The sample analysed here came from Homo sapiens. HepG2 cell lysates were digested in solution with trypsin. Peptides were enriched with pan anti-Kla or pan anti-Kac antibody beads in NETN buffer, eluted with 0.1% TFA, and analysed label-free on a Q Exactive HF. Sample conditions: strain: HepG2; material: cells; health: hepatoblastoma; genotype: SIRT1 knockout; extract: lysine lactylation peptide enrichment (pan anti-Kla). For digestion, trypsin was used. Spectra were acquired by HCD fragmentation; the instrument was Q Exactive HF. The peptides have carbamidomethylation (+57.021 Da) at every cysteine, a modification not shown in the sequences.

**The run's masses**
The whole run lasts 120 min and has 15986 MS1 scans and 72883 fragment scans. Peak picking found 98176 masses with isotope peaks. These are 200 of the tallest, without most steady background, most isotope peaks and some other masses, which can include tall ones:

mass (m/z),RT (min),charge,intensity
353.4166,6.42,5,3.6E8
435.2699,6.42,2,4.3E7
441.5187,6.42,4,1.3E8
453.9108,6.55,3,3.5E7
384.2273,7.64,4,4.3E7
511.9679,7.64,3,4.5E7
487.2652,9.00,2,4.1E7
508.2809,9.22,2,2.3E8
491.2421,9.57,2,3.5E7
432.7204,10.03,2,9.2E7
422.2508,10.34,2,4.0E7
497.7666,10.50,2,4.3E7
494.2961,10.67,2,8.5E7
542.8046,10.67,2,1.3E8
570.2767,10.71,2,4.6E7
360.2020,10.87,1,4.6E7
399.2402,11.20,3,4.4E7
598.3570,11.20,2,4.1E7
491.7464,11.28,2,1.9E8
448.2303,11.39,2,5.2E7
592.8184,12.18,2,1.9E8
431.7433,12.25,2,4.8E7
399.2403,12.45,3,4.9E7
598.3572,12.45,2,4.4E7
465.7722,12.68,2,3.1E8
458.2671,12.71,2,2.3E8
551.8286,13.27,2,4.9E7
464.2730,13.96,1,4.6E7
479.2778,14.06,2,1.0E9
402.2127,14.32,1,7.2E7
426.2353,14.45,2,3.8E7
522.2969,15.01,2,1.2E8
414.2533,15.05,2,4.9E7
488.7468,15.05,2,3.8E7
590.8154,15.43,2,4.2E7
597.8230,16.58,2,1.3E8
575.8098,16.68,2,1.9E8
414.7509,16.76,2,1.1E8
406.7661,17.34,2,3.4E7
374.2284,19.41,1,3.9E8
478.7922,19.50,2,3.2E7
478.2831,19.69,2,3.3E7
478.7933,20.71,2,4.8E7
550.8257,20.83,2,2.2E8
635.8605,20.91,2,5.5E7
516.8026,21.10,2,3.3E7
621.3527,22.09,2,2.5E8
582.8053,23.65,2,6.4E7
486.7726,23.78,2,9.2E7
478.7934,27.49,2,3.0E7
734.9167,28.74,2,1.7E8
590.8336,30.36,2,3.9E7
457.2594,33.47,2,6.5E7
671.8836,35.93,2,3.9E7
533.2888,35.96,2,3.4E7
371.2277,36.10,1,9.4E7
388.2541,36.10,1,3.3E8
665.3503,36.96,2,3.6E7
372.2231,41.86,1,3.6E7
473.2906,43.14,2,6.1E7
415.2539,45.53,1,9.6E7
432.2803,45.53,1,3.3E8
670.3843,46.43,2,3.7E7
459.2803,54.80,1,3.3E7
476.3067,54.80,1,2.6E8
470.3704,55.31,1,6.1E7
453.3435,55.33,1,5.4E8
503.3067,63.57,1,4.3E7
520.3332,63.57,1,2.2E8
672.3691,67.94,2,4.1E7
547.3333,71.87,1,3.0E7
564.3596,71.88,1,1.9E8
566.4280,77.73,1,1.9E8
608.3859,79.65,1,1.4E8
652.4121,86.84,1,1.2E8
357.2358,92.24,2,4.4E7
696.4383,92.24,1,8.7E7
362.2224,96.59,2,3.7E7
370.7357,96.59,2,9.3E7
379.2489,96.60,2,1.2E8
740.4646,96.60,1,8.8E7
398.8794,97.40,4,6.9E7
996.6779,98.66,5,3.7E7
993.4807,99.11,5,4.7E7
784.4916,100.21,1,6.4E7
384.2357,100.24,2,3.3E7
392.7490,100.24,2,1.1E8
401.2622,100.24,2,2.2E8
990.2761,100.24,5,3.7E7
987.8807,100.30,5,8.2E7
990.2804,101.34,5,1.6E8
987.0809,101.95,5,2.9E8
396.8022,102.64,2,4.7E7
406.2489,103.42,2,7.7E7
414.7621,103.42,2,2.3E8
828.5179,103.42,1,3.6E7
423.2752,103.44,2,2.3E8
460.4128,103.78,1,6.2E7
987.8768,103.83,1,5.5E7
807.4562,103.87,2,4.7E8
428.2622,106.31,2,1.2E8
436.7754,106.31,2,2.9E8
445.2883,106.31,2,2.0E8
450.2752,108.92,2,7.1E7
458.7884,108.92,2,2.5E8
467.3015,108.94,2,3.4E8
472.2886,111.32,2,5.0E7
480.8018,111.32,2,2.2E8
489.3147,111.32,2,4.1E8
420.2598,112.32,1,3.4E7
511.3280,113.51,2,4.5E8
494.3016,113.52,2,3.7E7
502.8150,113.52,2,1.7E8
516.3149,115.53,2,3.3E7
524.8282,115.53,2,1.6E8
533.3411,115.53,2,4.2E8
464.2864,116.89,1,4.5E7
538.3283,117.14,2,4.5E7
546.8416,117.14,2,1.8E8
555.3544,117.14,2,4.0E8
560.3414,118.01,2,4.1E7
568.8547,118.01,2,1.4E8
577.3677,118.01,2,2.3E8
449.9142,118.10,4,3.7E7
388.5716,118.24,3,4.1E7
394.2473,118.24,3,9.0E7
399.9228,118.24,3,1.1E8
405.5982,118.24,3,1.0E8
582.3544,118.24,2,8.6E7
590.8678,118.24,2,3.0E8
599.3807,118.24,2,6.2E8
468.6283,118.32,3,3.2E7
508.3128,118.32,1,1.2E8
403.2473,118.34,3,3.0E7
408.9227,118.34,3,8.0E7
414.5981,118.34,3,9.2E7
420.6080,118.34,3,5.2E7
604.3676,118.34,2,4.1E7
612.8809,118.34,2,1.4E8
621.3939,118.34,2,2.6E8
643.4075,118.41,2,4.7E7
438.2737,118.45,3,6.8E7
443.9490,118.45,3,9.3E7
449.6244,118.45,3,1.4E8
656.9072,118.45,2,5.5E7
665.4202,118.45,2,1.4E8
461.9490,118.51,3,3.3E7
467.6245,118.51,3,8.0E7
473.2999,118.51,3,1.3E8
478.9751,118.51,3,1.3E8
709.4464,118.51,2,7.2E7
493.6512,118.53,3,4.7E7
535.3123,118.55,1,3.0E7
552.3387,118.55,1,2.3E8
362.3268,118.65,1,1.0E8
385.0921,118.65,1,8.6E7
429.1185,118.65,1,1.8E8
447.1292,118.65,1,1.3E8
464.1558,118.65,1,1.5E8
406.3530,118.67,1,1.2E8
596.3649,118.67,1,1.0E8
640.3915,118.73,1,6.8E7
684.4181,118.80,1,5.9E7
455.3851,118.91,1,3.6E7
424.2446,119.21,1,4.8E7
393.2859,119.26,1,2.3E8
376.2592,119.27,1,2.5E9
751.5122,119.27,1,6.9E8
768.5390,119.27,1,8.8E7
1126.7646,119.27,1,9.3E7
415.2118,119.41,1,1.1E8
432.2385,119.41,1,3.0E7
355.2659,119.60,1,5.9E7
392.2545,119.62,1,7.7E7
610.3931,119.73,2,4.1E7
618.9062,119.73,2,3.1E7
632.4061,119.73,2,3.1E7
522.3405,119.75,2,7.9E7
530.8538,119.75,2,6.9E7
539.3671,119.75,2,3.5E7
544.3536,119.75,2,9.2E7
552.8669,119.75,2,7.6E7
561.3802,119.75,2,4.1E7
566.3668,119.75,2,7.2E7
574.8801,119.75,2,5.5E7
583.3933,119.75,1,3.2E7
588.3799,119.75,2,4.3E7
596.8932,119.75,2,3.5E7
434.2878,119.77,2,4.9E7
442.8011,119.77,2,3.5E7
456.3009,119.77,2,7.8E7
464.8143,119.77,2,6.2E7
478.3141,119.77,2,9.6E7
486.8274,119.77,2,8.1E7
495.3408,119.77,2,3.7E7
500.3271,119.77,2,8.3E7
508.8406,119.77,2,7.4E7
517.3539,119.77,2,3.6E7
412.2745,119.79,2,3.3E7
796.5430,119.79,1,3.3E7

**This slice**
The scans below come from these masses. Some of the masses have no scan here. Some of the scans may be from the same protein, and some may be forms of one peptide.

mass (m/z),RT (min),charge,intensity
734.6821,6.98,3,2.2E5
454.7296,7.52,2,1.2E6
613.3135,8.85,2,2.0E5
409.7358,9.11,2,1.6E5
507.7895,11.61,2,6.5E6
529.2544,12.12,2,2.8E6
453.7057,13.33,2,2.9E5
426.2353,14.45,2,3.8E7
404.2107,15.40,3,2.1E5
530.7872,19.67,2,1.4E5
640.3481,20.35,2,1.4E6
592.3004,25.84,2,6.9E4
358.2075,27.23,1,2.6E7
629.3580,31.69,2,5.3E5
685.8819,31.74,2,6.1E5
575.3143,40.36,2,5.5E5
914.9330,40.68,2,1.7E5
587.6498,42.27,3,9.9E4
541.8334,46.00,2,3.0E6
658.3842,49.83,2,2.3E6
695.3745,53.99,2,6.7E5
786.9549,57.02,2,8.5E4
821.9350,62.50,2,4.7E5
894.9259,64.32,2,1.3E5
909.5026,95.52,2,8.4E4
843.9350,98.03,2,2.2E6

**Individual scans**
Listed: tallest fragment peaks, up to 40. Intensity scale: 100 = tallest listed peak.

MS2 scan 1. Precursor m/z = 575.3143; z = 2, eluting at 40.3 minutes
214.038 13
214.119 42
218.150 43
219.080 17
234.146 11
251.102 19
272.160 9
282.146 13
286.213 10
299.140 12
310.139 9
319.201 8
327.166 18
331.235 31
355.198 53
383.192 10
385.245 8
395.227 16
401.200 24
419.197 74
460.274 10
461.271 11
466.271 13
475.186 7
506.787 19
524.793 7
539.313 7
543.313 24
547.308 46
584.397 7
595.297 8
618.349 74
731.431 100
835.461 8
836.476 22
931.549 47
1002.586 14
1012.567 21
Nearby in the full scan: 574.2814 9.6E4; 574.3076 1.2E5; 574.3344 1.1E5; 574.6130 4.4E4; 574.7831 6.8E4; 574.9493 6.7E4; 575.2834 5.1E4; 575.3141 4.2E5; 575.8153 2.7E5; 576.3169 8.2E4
Annotation: 218.150: y2 | 331.235: y3 | 460.274: y4 | 547.308: y5 | 618.349: y6 | 731.431: y7 | 931.549: y8 | 1002.586: y9 | 219.080: b2 | 419.197: b3 | 355.198: b3-CH4SO | 401.200: b7-H2O 2+ | 543.313: p-CH4SO 2+ | 272.160: int AK[Lactyl] | 385.245: int AK[Lactyl]L
Proposed peptides:
* M[Oxidation]AK[Lactyl]LASELAK: 0.90
Protein: Origin recognition complex subunit 2 (ORC2, Q13416)

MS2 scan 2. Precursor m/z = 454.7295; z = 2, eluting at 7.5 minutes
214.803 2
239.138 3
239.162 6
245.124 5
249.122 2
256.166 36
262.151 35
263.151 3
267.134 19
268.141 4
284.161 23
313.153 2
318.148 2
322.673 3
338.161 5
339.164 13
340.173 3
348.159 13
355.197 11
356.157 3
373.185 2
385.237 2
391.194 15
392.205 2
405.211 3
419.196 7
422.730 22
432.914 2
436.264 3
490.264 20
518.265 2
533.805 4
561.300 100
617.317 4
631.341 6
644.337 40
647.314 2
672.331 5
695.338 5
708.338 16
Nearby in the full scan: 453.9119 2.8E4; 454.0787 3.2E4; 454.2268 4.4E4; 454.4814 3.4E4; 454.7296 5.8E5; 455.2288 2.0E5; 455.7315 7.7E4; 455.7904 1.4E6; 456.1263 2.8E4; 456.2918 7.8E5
Annotation: 262.151: y2 | 391.194: y3 | 490.264: y4 | 561.300: y5 | 708.338: y6 | 348.159: b2 | 419.196: b3 | 518.265: b4 | 647.314: b5 | 245.124: y2-NH3 | 373.185: y3-H2O | 644.337: y6-CH4SO | 284.161: b2-CH4SO | 355.197: b3-CH4SO | 422.730: p-CH4SO 2+ | 318.148: int M[Oxidation]AV
Proposed peptides:
* K[Lactyl]M[Oxidation]AVESR: 0.90
Protein: Isoform 2 of Histone deacetylase complex subunit SAP18 (SAP18, O00422-2)

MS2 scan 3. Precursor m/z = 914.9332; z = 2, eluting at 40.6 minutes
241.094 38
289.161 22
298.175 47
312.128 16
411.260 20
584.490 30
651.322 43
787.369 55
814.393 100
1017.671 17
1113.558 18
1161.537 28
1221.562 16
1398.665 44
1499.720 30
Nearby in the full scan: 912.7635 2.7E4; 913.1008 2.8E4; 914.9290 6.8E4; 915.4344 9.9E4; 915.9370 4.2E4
Annotation: 289.161: y2 | 651.322: y5 | 814.393: y6 | 1113.558: y8 | 1398.665: y12 | 1499.720: y13 | 241.094: b3-H2O | 312.128: b4-H2O | 1161.537: b12-NH3
Proposed peptides:
* NGSATGGGNK[Lactyl]VYSFQNR: 0.40
Protein: Origin recognition complex subunit 2 (ORC2, Q13416), if the peptide is right

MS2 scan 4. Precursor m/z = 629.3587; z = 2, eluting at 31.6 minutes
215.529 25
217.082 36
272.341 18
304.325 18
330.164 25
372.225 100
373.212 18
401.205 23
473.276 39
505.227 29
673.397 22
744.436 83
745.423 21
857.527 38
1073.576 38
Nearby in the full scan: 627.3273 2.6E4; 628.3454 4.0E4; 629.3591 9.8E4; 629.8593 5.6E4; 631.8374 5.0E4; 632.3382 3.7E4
Annotation: 372.225: y3 | 473.276: y4 | 673.397: y5 | 744.436: y6 | 857.527: y7 | 1073.576: y9 | 401.205: b4 | 373.212: a4 | 217.082: int SE
Proposed peptides:
* LASELAK[Lactyl]TPQK: 0.90
Protein: Origin recognition complex subunit 2 (ORC2, Q13416)

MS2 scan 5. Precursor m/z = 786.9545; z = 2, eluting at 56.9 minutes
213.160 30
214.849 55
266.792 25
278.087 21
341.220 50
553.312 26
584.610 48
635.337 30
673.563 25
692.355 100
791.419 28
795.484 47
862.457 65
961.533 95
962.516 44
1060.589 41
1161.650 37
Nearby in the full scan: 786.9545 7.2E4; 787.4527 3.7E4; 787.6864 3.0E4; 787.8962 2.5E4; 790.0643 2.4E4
Annotation: 635.337: y6 | 692.355: y7 | 791.419: y8 | 862.457: y9 | 961.533: y10 | 1060.589: y11 | 1161.650: y12 | 213.160: b2 | 341.220: b3
Proposed peptides:
* VLQATVVAVGSGSK[Lactyl]GK: 0.60
* VLQATVVAVGSGSKGK[Lactyl]: 0.10
Protein: 10 kDa heat shock protein, mitochondrial (HSPE1, P61604), if the peptide is right

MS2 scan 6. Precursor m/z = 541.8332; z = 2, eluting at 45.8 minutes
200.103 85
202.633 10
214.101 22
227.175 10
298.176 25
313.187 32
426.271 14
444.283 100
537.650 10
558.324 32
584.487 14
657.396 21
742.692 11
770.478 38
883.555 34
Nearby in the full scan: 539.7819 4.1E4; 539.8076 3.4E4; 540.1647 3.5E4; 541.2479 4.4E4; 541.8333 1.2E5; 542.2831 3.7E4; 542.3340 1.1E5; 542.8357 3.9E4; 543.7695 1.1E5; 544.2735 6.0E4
Annotation: 444.283: y3 | 558.324: y4 | 657.396: y5 | 770.478: y6 | 883.555: y7 | 200.103: b2 | 313.187: b3 | 426.271: b4 | 227.175: int LL | 298.176: int PK[Lactyl]
Proposed peptides:
* AQLLVNPK[Lactyl]K: 0.85
* AQLLVNPKK[Lactyl]: 0.05
Protein: Origin recognition complex subunit 2 (ORC2, Q13416)

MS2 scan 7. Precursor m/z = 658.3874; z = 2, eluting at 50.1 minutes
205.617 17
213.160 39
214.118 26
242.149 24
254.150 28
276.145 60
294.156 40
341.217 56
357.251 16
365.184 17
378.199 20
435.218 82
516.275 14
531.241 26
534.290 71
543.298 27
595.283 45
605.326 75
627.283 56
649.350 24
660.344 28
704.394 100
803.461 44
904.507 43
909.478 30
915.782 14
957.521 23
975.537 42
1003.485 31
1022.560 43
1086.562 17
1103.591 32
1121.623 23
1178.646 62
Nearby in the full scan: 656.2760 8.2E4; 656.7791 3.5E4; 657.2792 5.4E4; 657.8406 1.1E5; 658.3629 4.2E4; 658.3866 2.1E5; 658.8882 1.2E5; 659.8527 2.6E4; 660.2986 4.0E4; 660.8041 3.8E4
Annotation: 378.199: y4 | 435.218: y5 | 534.290: y6 | 605.326: y7 | 704.394: y8 | 803.461: y9 | 904.507: y10 | 975.537: y11 | 1103.591: y12 | 213.160: b2 | 341.217: b3 | 516.275: y6-H2O | 294.156: y7-H2O 2+ | 543.298: y12-H2O 2+ | 242.149: int LQ
Proposed peptides:
* VLQATVVAVGSGSK: 0.99
Protein: 10 kDa heat shock protein, mitochondrial (HSPE1, P61604)

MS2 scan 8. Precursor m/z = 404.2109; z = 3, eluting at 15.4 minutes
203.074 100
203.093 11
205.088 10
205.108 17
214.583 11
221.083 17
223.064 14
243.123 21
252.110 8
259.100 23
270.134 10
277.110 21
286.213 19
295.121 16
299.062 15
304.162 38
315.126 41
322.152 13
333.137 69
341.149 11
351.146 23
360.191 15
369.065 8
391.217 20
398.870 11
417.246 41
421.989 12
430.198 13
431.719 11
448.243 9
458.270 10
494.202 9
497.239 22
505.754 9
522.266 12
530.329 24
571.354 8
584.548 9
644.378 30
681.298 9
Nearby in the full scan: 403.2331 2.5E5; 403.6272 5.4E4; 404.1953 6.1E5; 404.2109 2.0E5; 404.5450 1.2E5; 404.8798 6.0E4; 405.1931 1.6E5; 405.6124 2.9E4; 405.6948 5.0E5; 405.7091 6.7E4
Annotation: 304.162: y2 | 417.246: y3 | 530.329: y4 | 644.378: y5 | 391.217: y6 2+ | 448.243: y7 2+ | 505.754: y8 2+ | 430.198: b3 | 681.298: b5 | 341.149: b5 2+ | 497.239: y8-NH3 2+
Proposed peptides:
* K[Lactyl]DNHNLIER: 0.75
Protein: Transcription factor E3 (TFE3, P19532) (or a close relative), if the peptide is right

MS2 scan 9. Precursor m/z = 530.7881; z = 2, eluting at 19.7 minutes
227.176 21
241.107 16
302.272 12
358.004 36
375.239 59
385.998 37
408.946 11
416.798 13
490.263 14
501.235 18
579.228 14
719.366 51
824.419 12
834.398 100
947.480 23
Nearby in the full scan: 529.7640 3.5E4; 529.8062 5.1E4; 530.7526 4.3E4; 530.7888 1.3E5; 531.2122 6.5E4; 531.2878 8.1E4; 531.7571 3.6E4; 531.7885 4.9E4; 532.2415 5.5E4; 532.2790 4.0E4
Annotation: 375.239: y2 | 490.263: y3 | 719.366: y5 | 834.398: y6 | 947.480: y7 | 227.176: b2
Proposed peptides:
* LLDTQDK[Lactyl]R: 0.90
Protein: BRCA1-A complex subunit Abraxas 1 (ABRAXAS1, Q6UWZ7)

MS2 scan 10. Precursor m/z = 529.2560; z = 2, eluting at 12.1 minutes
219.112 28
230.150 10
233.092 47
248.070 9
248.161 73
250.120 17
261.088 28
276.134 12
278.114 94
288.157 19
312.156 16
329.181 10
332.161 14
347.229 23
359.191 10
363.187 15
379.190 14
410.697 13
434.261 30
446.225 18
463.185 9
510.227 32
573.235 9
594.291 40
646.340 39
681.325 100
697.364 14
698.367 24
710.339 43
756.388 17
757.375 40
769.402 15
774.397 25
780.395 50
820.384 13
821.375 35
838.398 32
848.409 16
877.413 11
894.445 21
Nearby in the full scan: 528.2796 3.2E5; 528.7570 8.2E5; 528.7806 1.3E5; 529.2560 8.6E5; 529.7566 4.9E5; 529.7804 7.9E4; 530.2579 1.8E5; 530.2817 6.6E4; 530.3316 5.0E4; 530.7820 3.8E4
Annotation: 347.229: y2 | 434.261: y3 | 594.291: y4 | 681.325: y5 | 780.395: y6 | 894.445: y7 | 278.114: b2 | 332.161: y5-H2O 2+ | 877.413: y7-NH3 | 261.088: b2-NH3 | 250.120: a2
Proposed peptides:
* YNVSCSK[Lactyl]K: 0.85
* YNVSCSKK[Lactyl]: 0.05
Protein: Polyhomeotic-like protein 3 (PHC3, Q8NDX5)

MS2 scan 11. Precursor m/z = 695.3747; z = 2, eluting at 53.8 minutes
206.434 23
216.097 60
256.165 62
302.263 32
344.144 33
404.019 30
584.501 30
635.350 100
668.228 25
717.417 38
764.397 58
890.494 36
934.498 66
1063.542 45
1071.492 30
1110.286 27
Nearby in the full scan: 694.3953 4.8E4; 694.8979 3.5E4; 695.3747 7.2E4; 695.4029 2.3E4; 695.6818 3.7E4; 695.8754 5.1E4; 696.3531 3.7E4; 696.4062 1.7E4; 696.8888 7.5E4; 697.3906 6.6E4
Annotation: 635.350: y4 | 764.397: y5 | 934.498: y7 | 1063.542: y8 | 256.165: b3
Proposed peptides:
* LAAAEGLEPK[Lactyl]YR: 0.40
Protein: Protein phosphatase inhibitor 2 family member B (PPP1R2B, Q6NXS1) (or a close relative), if the peptide is right

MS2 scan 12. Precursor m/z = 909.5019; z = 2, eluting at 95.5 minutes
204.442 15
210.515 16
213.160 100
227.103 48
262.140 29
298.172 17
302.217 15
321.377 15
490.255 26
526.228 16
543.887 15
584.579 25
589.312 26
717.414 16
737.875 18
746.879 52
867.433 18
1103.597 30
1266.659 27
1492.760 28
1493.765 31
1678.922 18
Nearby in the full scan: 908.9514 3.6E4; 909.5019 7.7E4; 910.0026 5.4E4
Annotation: 262.140: y2 | 490.255: y4 | 589.312: y5 | 1103.597: y10 | 1266.659: y11 | 1492.760: y13 | 746.879: y13 2+ | 213.160: b2 | 737.875: y13-H2O 2+ | 227.103: int PE | 1493.765: y13 isotope
Proposed peptides:
* VLLPEYGGTK[Lactyl]VVLDDK: 0.40
Protein: 10 kDa heat shock protein, mitochondrial (HSPE1, P61604), if the peptide is right

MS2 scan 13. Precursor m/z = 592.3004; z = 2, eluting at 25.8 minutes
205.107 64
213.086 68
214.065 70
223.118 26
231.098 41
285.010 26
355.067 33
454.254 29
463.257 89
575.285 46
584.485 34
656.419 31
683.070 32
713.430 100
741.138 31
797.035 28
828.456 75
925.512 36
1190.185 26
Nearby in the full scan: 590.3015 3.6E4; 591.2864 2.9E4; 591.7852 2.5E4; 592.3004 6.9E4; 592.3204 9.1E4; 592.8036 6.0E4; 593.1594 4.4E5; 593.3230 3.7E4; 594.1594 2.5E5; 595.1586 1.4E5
Annotation: 656.419: y5 | 713.430: y6 | 828.456: y7 | 925.512: y8 | 463.257: y8 2+ | 454.254: y8-H2O 2+ | 231.098: a2 | 213.086: int PD
Proposed peptides:
* EEPDGPALK[Lactyl]R: 0.35
Protein: Zinc finger MIZ domain-containing protein 2 (ZMIZ2, Q8NF64), if the peptide is right

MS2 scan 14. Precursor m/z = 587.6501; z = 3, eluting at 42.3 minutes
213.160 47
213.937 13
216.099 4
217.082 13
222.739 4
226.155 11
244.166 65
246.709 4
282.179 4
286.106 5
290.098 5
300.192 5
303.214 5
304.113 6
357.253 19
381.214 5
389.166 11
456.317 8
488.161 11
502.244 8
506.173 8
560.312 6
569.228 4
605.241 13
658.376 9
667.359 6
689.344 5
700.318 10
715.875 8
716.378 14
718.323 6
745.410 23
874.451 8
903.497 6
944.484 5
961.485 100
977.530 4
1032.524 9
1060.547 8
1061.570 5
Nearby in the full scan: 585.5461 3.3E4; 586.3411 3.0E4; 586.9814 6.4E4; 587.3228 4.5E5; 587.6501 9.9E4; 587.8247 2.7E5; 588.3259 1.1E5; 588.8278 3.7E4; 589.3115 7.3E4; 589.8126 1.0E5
Annotation: 303.214: y2 | 560.312: y4 | 689.344: y5 | 903.497: y7 | 1032.524: y8 | 667.359: y10 2+ | 715.875: y11 2+ | 216.099: b2 | 716.378: y11 2+ isotope
Proposed peptides:
* NTLPTK[Lactyl]ETIEQEKR as its M+2 isotope: 0.40
Protein: Thymosin beta-10 (TMSB10, P63313), if the peptide is right

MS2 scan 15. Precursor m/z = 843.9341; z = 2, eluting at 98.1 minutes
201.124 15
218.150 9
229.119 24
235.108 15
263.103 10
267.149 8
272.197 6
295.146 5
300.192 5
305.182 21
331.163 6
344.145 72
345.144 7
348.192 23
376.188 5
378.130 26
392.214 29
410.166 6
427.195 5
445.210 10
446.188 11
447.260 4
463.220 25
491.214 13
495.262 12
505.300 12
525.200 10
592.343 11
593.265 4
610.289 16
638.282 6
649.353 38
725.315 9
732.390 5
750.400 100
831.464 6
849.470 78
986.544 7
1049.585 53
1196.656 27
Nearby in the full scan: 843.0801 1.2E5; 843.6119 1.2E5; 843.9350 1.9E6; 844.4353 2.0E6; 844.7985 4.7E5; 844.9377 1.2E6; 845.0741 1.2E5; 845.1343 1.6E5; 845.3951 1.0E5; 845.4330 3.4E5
Annotation: 218.150: y2 | 305.182: y3 | 392.214: y4 | 505.300: y5 | 649.353: y7 | 750.400: y8 | 849.470: y9 | 1049.585: y10 | 1196.656: y11 | 229.119: b2 | 344.145: b3 | 491.214: b4 | 638.282: b5 | 732.390: y8-H2O | 831.464: y9-H2O | 201.124: a2 | 463.220: a4 | 610.289: a5 | 235.108: int DF-CO | 263.103: int DF | 267.149: int FF-CO | 272.197: int K[Lactyl]V-CO | 295.146: int FF | 300.192: int K[Lactyl]V | 348.192: int FK[Lactyl] | 378.130: int DDF | 447.260: int FK[Lactyl]V | 495.262: int FFK[Lactyl] | 525.200: int DDFF
Proposed peptides:
* LDDFFK[Lactyl]VTGSLSSAK: 0.75
Protein: Flap endonuclease 1 (FEN1, P39748), if the peptide is right

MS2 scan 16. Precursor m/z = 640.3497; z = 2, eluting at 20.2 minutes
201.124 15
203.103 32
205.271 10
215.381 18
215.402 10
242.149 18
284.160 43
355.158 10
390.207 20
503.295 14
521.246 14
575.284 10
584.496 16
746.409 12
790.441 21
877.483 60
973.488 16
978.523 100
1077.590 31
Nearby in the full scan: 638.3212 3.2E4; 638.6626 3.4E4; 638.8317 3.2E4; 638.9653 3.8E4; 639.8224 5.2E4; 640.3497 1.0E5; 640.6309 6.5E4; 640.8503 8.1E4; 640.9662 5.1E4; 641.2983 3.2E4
Annotation: 390.207: y3 | 503.295: y4 | 790.441: y6 | 877.483: y7 | 978.523: y8 | 1077.590: y9 | 203.103: b2 | 284.160: b3-H2O | 201.124: int TV
Proposed peptides:
* TTVTSSK[Lactyl]ISQR: 0.90
Protein: Polyhomeotic-like protein 3 (PHC3, Q8NDX5)

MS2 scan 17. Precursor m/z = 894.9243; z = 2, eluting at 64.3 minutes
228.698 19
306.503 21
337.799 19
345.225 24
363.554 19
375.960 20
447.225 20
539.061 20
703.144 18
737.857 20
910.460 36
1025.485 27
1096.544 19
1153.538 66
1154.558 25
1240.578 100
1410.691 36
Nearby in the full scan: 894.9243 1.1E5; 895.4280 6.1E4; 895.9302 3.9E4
Annotation: 345.225: y3 | 910.460: y7 | 1025.485: y8 | 1096.544: y9 | 1153.538: y10 | 1240.578: y11 | 1410.691: y13
Proposed peptides:
* GSAYGLSGADSYK[Lactyl]DAVR: 0.40
Protein: RNA-binding protein 5 (RBM5, P52756), if the peptide is right

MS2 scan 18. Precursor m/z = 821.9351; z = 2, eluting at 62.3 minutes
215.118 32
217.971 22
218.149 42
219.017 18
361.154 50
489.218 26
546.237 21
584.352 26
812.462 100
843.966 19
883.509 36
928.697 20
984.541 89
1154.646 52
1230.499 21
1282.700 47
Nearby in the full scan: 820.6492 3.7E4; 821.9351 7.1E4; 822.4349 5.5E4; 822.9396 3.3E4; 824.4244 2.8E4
Annotation: 812.462: y7 | 883.509: y8 | 984.541: y9 | 1154.646: y11 | 1282.700: y12 | 361.154: b2 | 489.218: b3 | 546.237: b4
Proposed peptides:
* K[Lactyl]CQGITAPIEAQVR: 0.40
Protein: RNA-binding protein 5 (RBM5, P52756), if the peptide is right

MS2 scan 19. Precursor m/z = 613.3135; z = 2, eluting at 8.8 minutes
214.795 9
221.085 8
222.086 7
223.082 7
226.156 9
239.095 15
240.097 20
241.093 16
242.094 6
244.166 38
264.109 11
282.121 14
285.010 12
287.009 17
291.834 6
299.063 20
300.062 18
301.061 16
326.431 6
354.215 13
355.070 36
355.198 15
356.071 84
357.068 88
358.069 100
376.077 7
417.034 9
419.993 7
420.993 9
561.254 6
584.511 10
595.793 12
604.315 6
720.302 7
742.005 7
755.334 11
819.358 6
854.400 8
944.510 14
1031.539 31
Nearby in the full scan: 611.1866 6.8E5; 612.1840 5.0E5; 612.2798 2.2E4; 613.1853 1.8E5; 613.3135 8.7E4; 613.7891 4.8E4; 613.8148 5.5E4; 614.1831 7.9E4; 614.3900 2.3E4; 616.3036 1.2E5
Annotation: 244.166: y2 | 944.510: y8 | 1031.539: y9 | 282.121: b3 | 755.334: b7 | 854.400: b8 | 226.156: y2-H2O | 354.215: y3-H2O | 355.198: y3-NH3 | 264.109: b3-H2O | 604.315: p-H2O 2+
Proposed peptides:
* GHSASDK[Lactyl]VQPK: 0.90
Protein: Origin recognition complex subunit 2 (ORC2, Q13416)

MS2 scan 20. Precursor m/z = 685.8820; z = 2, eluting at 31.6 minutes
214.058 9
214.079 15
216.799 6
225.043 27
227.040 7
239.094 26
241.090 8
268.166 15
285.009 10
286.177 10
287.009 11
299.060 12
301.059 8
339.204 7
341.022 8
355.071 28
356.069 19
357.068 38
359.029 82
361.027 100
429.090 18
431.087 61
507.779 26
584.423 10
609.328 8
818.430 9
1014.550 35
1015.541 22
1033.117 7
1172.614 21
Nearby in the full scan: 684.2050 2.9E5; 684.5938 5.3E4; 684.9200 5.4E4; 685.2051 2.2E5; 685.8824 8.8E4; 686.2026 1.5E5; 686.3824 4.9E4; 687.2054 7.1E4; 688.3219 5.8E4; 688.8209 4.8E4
Annotation: 818.430: y7 | 1014.550: y9 | 507.779: y9 2+ | 1172.614: y11 | 286.177: b3 | 268.166: b3-H2O | 339.204: b4-H2O
Proposed peptides:
* VVSAPVGK[Lactyl]ETPSK: 0.35
Protein: Origin recognition complex subunit 2 (ORC2, Q13416), if the peptide is right

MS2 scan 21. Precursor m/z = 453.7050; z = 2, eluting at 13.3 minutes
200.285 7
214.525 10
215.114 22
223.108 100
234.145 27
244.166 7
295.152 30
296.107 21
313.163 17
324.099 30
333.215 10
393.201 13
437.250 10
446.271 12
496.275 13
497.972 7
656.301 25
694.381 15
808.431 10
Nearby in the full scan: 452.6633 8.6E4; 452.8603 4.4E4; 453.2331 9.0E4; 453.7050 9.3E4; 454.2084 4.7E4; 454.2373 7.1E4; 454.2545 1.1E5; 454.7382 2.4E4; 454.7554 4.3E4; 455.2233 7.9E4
Annotation: 234.145: y2 | 333.215: y3 | 496.275: y4 | 656.301: y5 | 223.108: a2 | 296.107: int YC-CO | 324.099: int YC
Proposed peptides:
* SYCYVSK: 0.98
Protein: Isopentenyl-diphosphate Delta-isomerase 1 (IDI1, Q13907)

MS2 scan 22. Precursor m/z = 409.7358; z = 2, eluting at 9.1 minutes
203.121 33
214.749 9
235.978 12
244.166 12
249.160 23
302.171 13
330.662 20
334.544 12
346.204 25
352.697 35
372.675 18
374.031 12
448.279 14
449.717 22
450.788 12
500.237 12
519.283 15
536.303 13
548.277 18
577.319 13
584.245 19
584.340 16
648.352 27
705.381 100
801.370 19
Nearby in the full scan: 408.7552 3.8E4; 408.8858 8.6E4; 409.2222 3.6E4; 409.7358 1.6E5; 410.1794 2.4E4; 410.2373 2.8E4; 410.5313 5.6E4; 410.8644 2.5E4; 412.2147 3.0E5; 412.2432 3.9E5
Annotation: 448.279: y3 | 577.319: y4 | 648.352: y5 | 705.381: y6
Proposed peptides:
* IGAETK[Lactyl]K: 0.70
* IGAETKK[Lactyl]: 0.20
Protein: Isopentenyl-diphosphate Delta-isomerase 1 (IDI1, Q13907)

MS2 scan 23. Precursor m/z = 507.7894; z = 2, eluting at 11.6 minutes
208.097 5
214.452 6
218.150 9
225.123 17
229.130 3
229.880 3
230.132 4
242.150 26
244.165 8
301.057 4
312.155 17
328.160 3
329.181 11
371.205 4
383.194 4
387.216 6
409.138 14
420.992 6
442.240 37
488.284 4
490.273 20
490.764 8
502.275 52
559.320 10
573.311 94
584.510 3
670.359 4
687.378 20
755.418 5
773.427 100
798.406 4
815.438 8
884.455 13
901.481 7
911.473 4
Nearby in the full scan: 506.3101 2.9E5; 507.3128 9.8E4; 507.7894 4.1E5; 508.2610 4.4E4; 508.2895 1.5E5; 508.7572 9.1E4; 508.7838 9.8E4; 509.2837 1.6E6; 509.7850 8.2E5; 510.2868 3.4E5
Annotation: 502.275: y5 | 573.311: y6 | 773.427: y7 | 387.216: y7 2+ | 901.481: y8 | 242.150: b2 | 884.455: y8-NH3 | 225.123: b2-NH3 | 328.160: int GGNV | 329.181: int QK[Lactyl]
Proposed peptides:
* IQK[Lactyl]AGGNVR: 0.90
Protein: Integrin-linked kinase-associated serine/threonine phosphatase 2C (ILKAP, Q9H0C8)

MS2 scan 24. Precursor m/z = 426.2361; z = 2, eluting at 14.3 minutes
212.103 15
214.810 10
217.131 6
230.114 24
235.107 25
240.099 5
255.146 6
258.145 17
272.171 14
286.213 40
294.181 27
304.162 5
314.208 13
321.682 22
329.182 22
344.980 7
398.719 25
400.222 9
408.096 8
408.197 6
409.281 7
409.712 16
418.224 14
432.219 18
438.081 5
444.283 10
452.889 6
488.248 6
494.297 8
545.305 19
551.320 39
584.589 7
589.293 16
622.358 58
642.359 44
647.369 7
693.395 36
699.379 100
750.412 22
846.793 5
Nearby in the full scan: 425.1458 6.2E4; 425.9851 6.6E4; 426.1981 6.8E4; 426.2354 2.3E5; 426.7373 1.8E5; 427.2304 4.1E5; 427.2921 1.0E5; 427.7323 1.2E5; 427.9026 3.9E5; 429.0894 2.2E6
Annotation: 294.181: y2 | 494.297: y3 | 551.320: y4 | 622.358: y5 | 693.395: y6 | 750.412: y7 | 230.114: b3 | 212.103: b3-H2O | 329.182: int AGK[Lactyl] | 400.222: int AAGK[Lactyl]
Proposed peptides:
* TGAAGK[Lactyl]FK: 0.75
Protein: Flap endonuclease 1 (FEN1, P39748), if the peptide is right

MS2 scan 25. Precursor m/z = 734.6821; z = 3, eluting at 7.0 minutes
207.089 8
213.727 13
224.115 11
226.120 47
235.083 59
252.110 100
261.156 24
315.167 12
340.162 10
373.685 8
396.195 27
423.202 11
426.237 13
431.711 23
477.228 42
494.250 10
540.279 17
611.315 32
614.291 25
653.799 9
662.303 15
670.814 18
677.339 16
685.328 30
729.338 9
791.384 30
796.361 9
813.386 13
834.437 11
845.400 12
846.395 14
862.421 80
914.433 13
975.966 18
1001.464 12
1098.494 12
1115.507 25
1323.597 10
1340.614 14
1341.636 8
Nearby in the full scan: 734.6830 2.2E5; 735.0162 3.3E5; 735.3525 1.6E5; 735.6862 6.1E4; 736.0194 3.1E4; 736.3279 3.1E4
Annotation: 261.156: y2 | 614.291: y5 | 685.328: y6 | 813.386: y7 | 914.433: y8 | 1001.464: y9 | 1115.507: y10 | 1340.614: y12 | 670.814: y12 2+ | 975.966: y17 2+ | 252.110: b2 | 477.228: b4 | 677.339: b5 | 791.384: b6 | 396.195: b6 2+ | 862.421: b7 | 431.711: b7 2+ | 796.361: y7-NH3 | 1098.494: y10-NH3 | 1323.597: y12-NH3 | 662.303: y12-NH3 2+ | 235.083: b2-NH3 | 845.400: b7-NH3 | 423.202: b7-NH3 2+ | 224.115: a2 | 226.120: int PQ | 315.167: int K[Lactyl]N | 340.162: int PQN | 426.237: int PQK[Lactyl] | 540.279: int PQK[Lactyl]N | 611.315: int PQK[Lactyl]NA
Proposed peptides:
* NHPQK[Lactyl]NAPQNSTQAHSENK: 0.90
Protein: Interferon-stimulated 20 kDa exonuclease-like 2 (ISG20L2, Q9H9L3)

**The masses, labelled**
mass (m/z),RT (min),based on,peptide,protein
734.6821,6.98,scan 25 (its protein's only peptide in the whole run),NHPQK[Lactyl]NAPQNSTQAHSENK,ISG20L2 (rests on one peptide)
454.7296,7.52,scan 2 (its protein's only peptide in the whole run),K[Lactyl]M[Oxidation]AVESR,SAP18 (rests on one peptide)
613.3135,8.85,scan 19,GHSASDK[Lactyl]VQPK,ORC2
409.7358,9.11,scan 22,IGAETK[Lactyl]K (site uncertain),IDI1
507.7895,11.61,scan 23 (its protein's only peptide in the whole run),IQK[Lactyl]AGGNVR,ILKAP (rests on one peptide)
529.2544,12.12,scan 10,YNVSCSK[Lactyl]K (site uncertain),PHC3
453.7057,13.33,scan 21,SYCYVSK,IDI1
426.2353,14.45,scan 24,TGAAGK[Lactyl]FK (uncertain),"FEN1, if the peptide is right"
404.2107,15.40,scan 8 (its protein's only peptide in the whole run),K[Lactyl]DNHNLIER (uncertain),"TFE3 (or a close relative), if the peptide is right (rests on one peptide)"
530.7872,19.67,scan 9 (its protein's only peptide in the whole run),LLDTQDK[Lactyl]R,ABRAXAS1 (rests on one peptide)
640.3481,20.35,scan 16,TTVTSSK[Lactyl]ISQR,PHC3
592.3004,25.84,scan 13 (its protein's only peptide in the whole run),EEPDGPALK[Lactyl]R (only a guess),"ZMIZ2, if the peptide is right (rests on one peptide)"
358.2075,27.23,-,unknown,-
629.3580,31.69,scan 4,LASELAK[Lactyl]TPQK,ORC2
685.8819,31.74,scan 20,VVSAPVGK[Lactyl]ETPSK (only a guess),"ORC2, if the peptide is right"
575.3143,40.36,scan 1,M[Oxidation]AK[Lactyl]LASELAK,ORC2
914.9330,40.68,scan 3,NGSATGGGNK[Lactyl]VYSFQNR (only a guess),"ORC2, if the peptide is right"
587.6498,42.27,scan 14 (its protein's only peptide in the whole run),NTLPTK[Lactyl]ETIEQEKR as its M+2 isotope (only a guess),"TMSB10, if the peptide is right (rests on one peptide)"
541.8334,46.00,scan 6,AQLLVNPK[Lactyl]K (site uncertain),ORC2
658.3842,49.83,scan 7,VLQATVVAVGSGSK,HSPE1
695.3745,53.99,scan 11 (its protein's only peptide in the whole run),LAAAEGLEPK[Lactyl]YR (only a guess),"PPP1R2B (or a close relative), if the peptide is right (rests on one peptide)"
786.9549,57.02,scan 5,VLQATVVAVGSGSK[Lactyl]GK (uncertain),"HSPE1, if the peptide is right"
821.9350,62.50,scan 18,K[Lactyl]CQGITAPIEAQVR (only a guess),"RBM5, if the peptide is right"
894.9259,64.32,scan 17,GSAYGLSGADSYK[Lactyl]DAVR (only a guess),"RBM5, if the peptide is right"
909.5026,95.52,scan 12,VLLPEYGGTK[Lactyl]VVLDDK (only a guess),"HSPE1, if the peptide is right"
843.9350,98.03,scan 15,LDDFFK[Lactyl]VTGSLSSAK (uncertain),"FEN1, if the peptide is right"

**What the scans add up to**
- Scans 1, 4, 6 and 19: 4 peptides of Origin recognition complex subunit 2 (ORC2, Q13416). These scans cover residues 40-48, 106-119 and 141-151 of its 577 residues. Scans 3 and 20 may belong here too.
- Scans 10 and 16: 2 peptides of Polyhomeotic-like protein 3 (PHC3, Q8NDX5). These scans cover residues 250-260 and 812-819 of its 983 residues.
- Scans 21 and 22: 2 peptides of Isopentenyl-diphosphate Delta-isomerase 1 (IDI1, Q13907). These scans cover residues 31-37 and 170-176 of its 227 residues.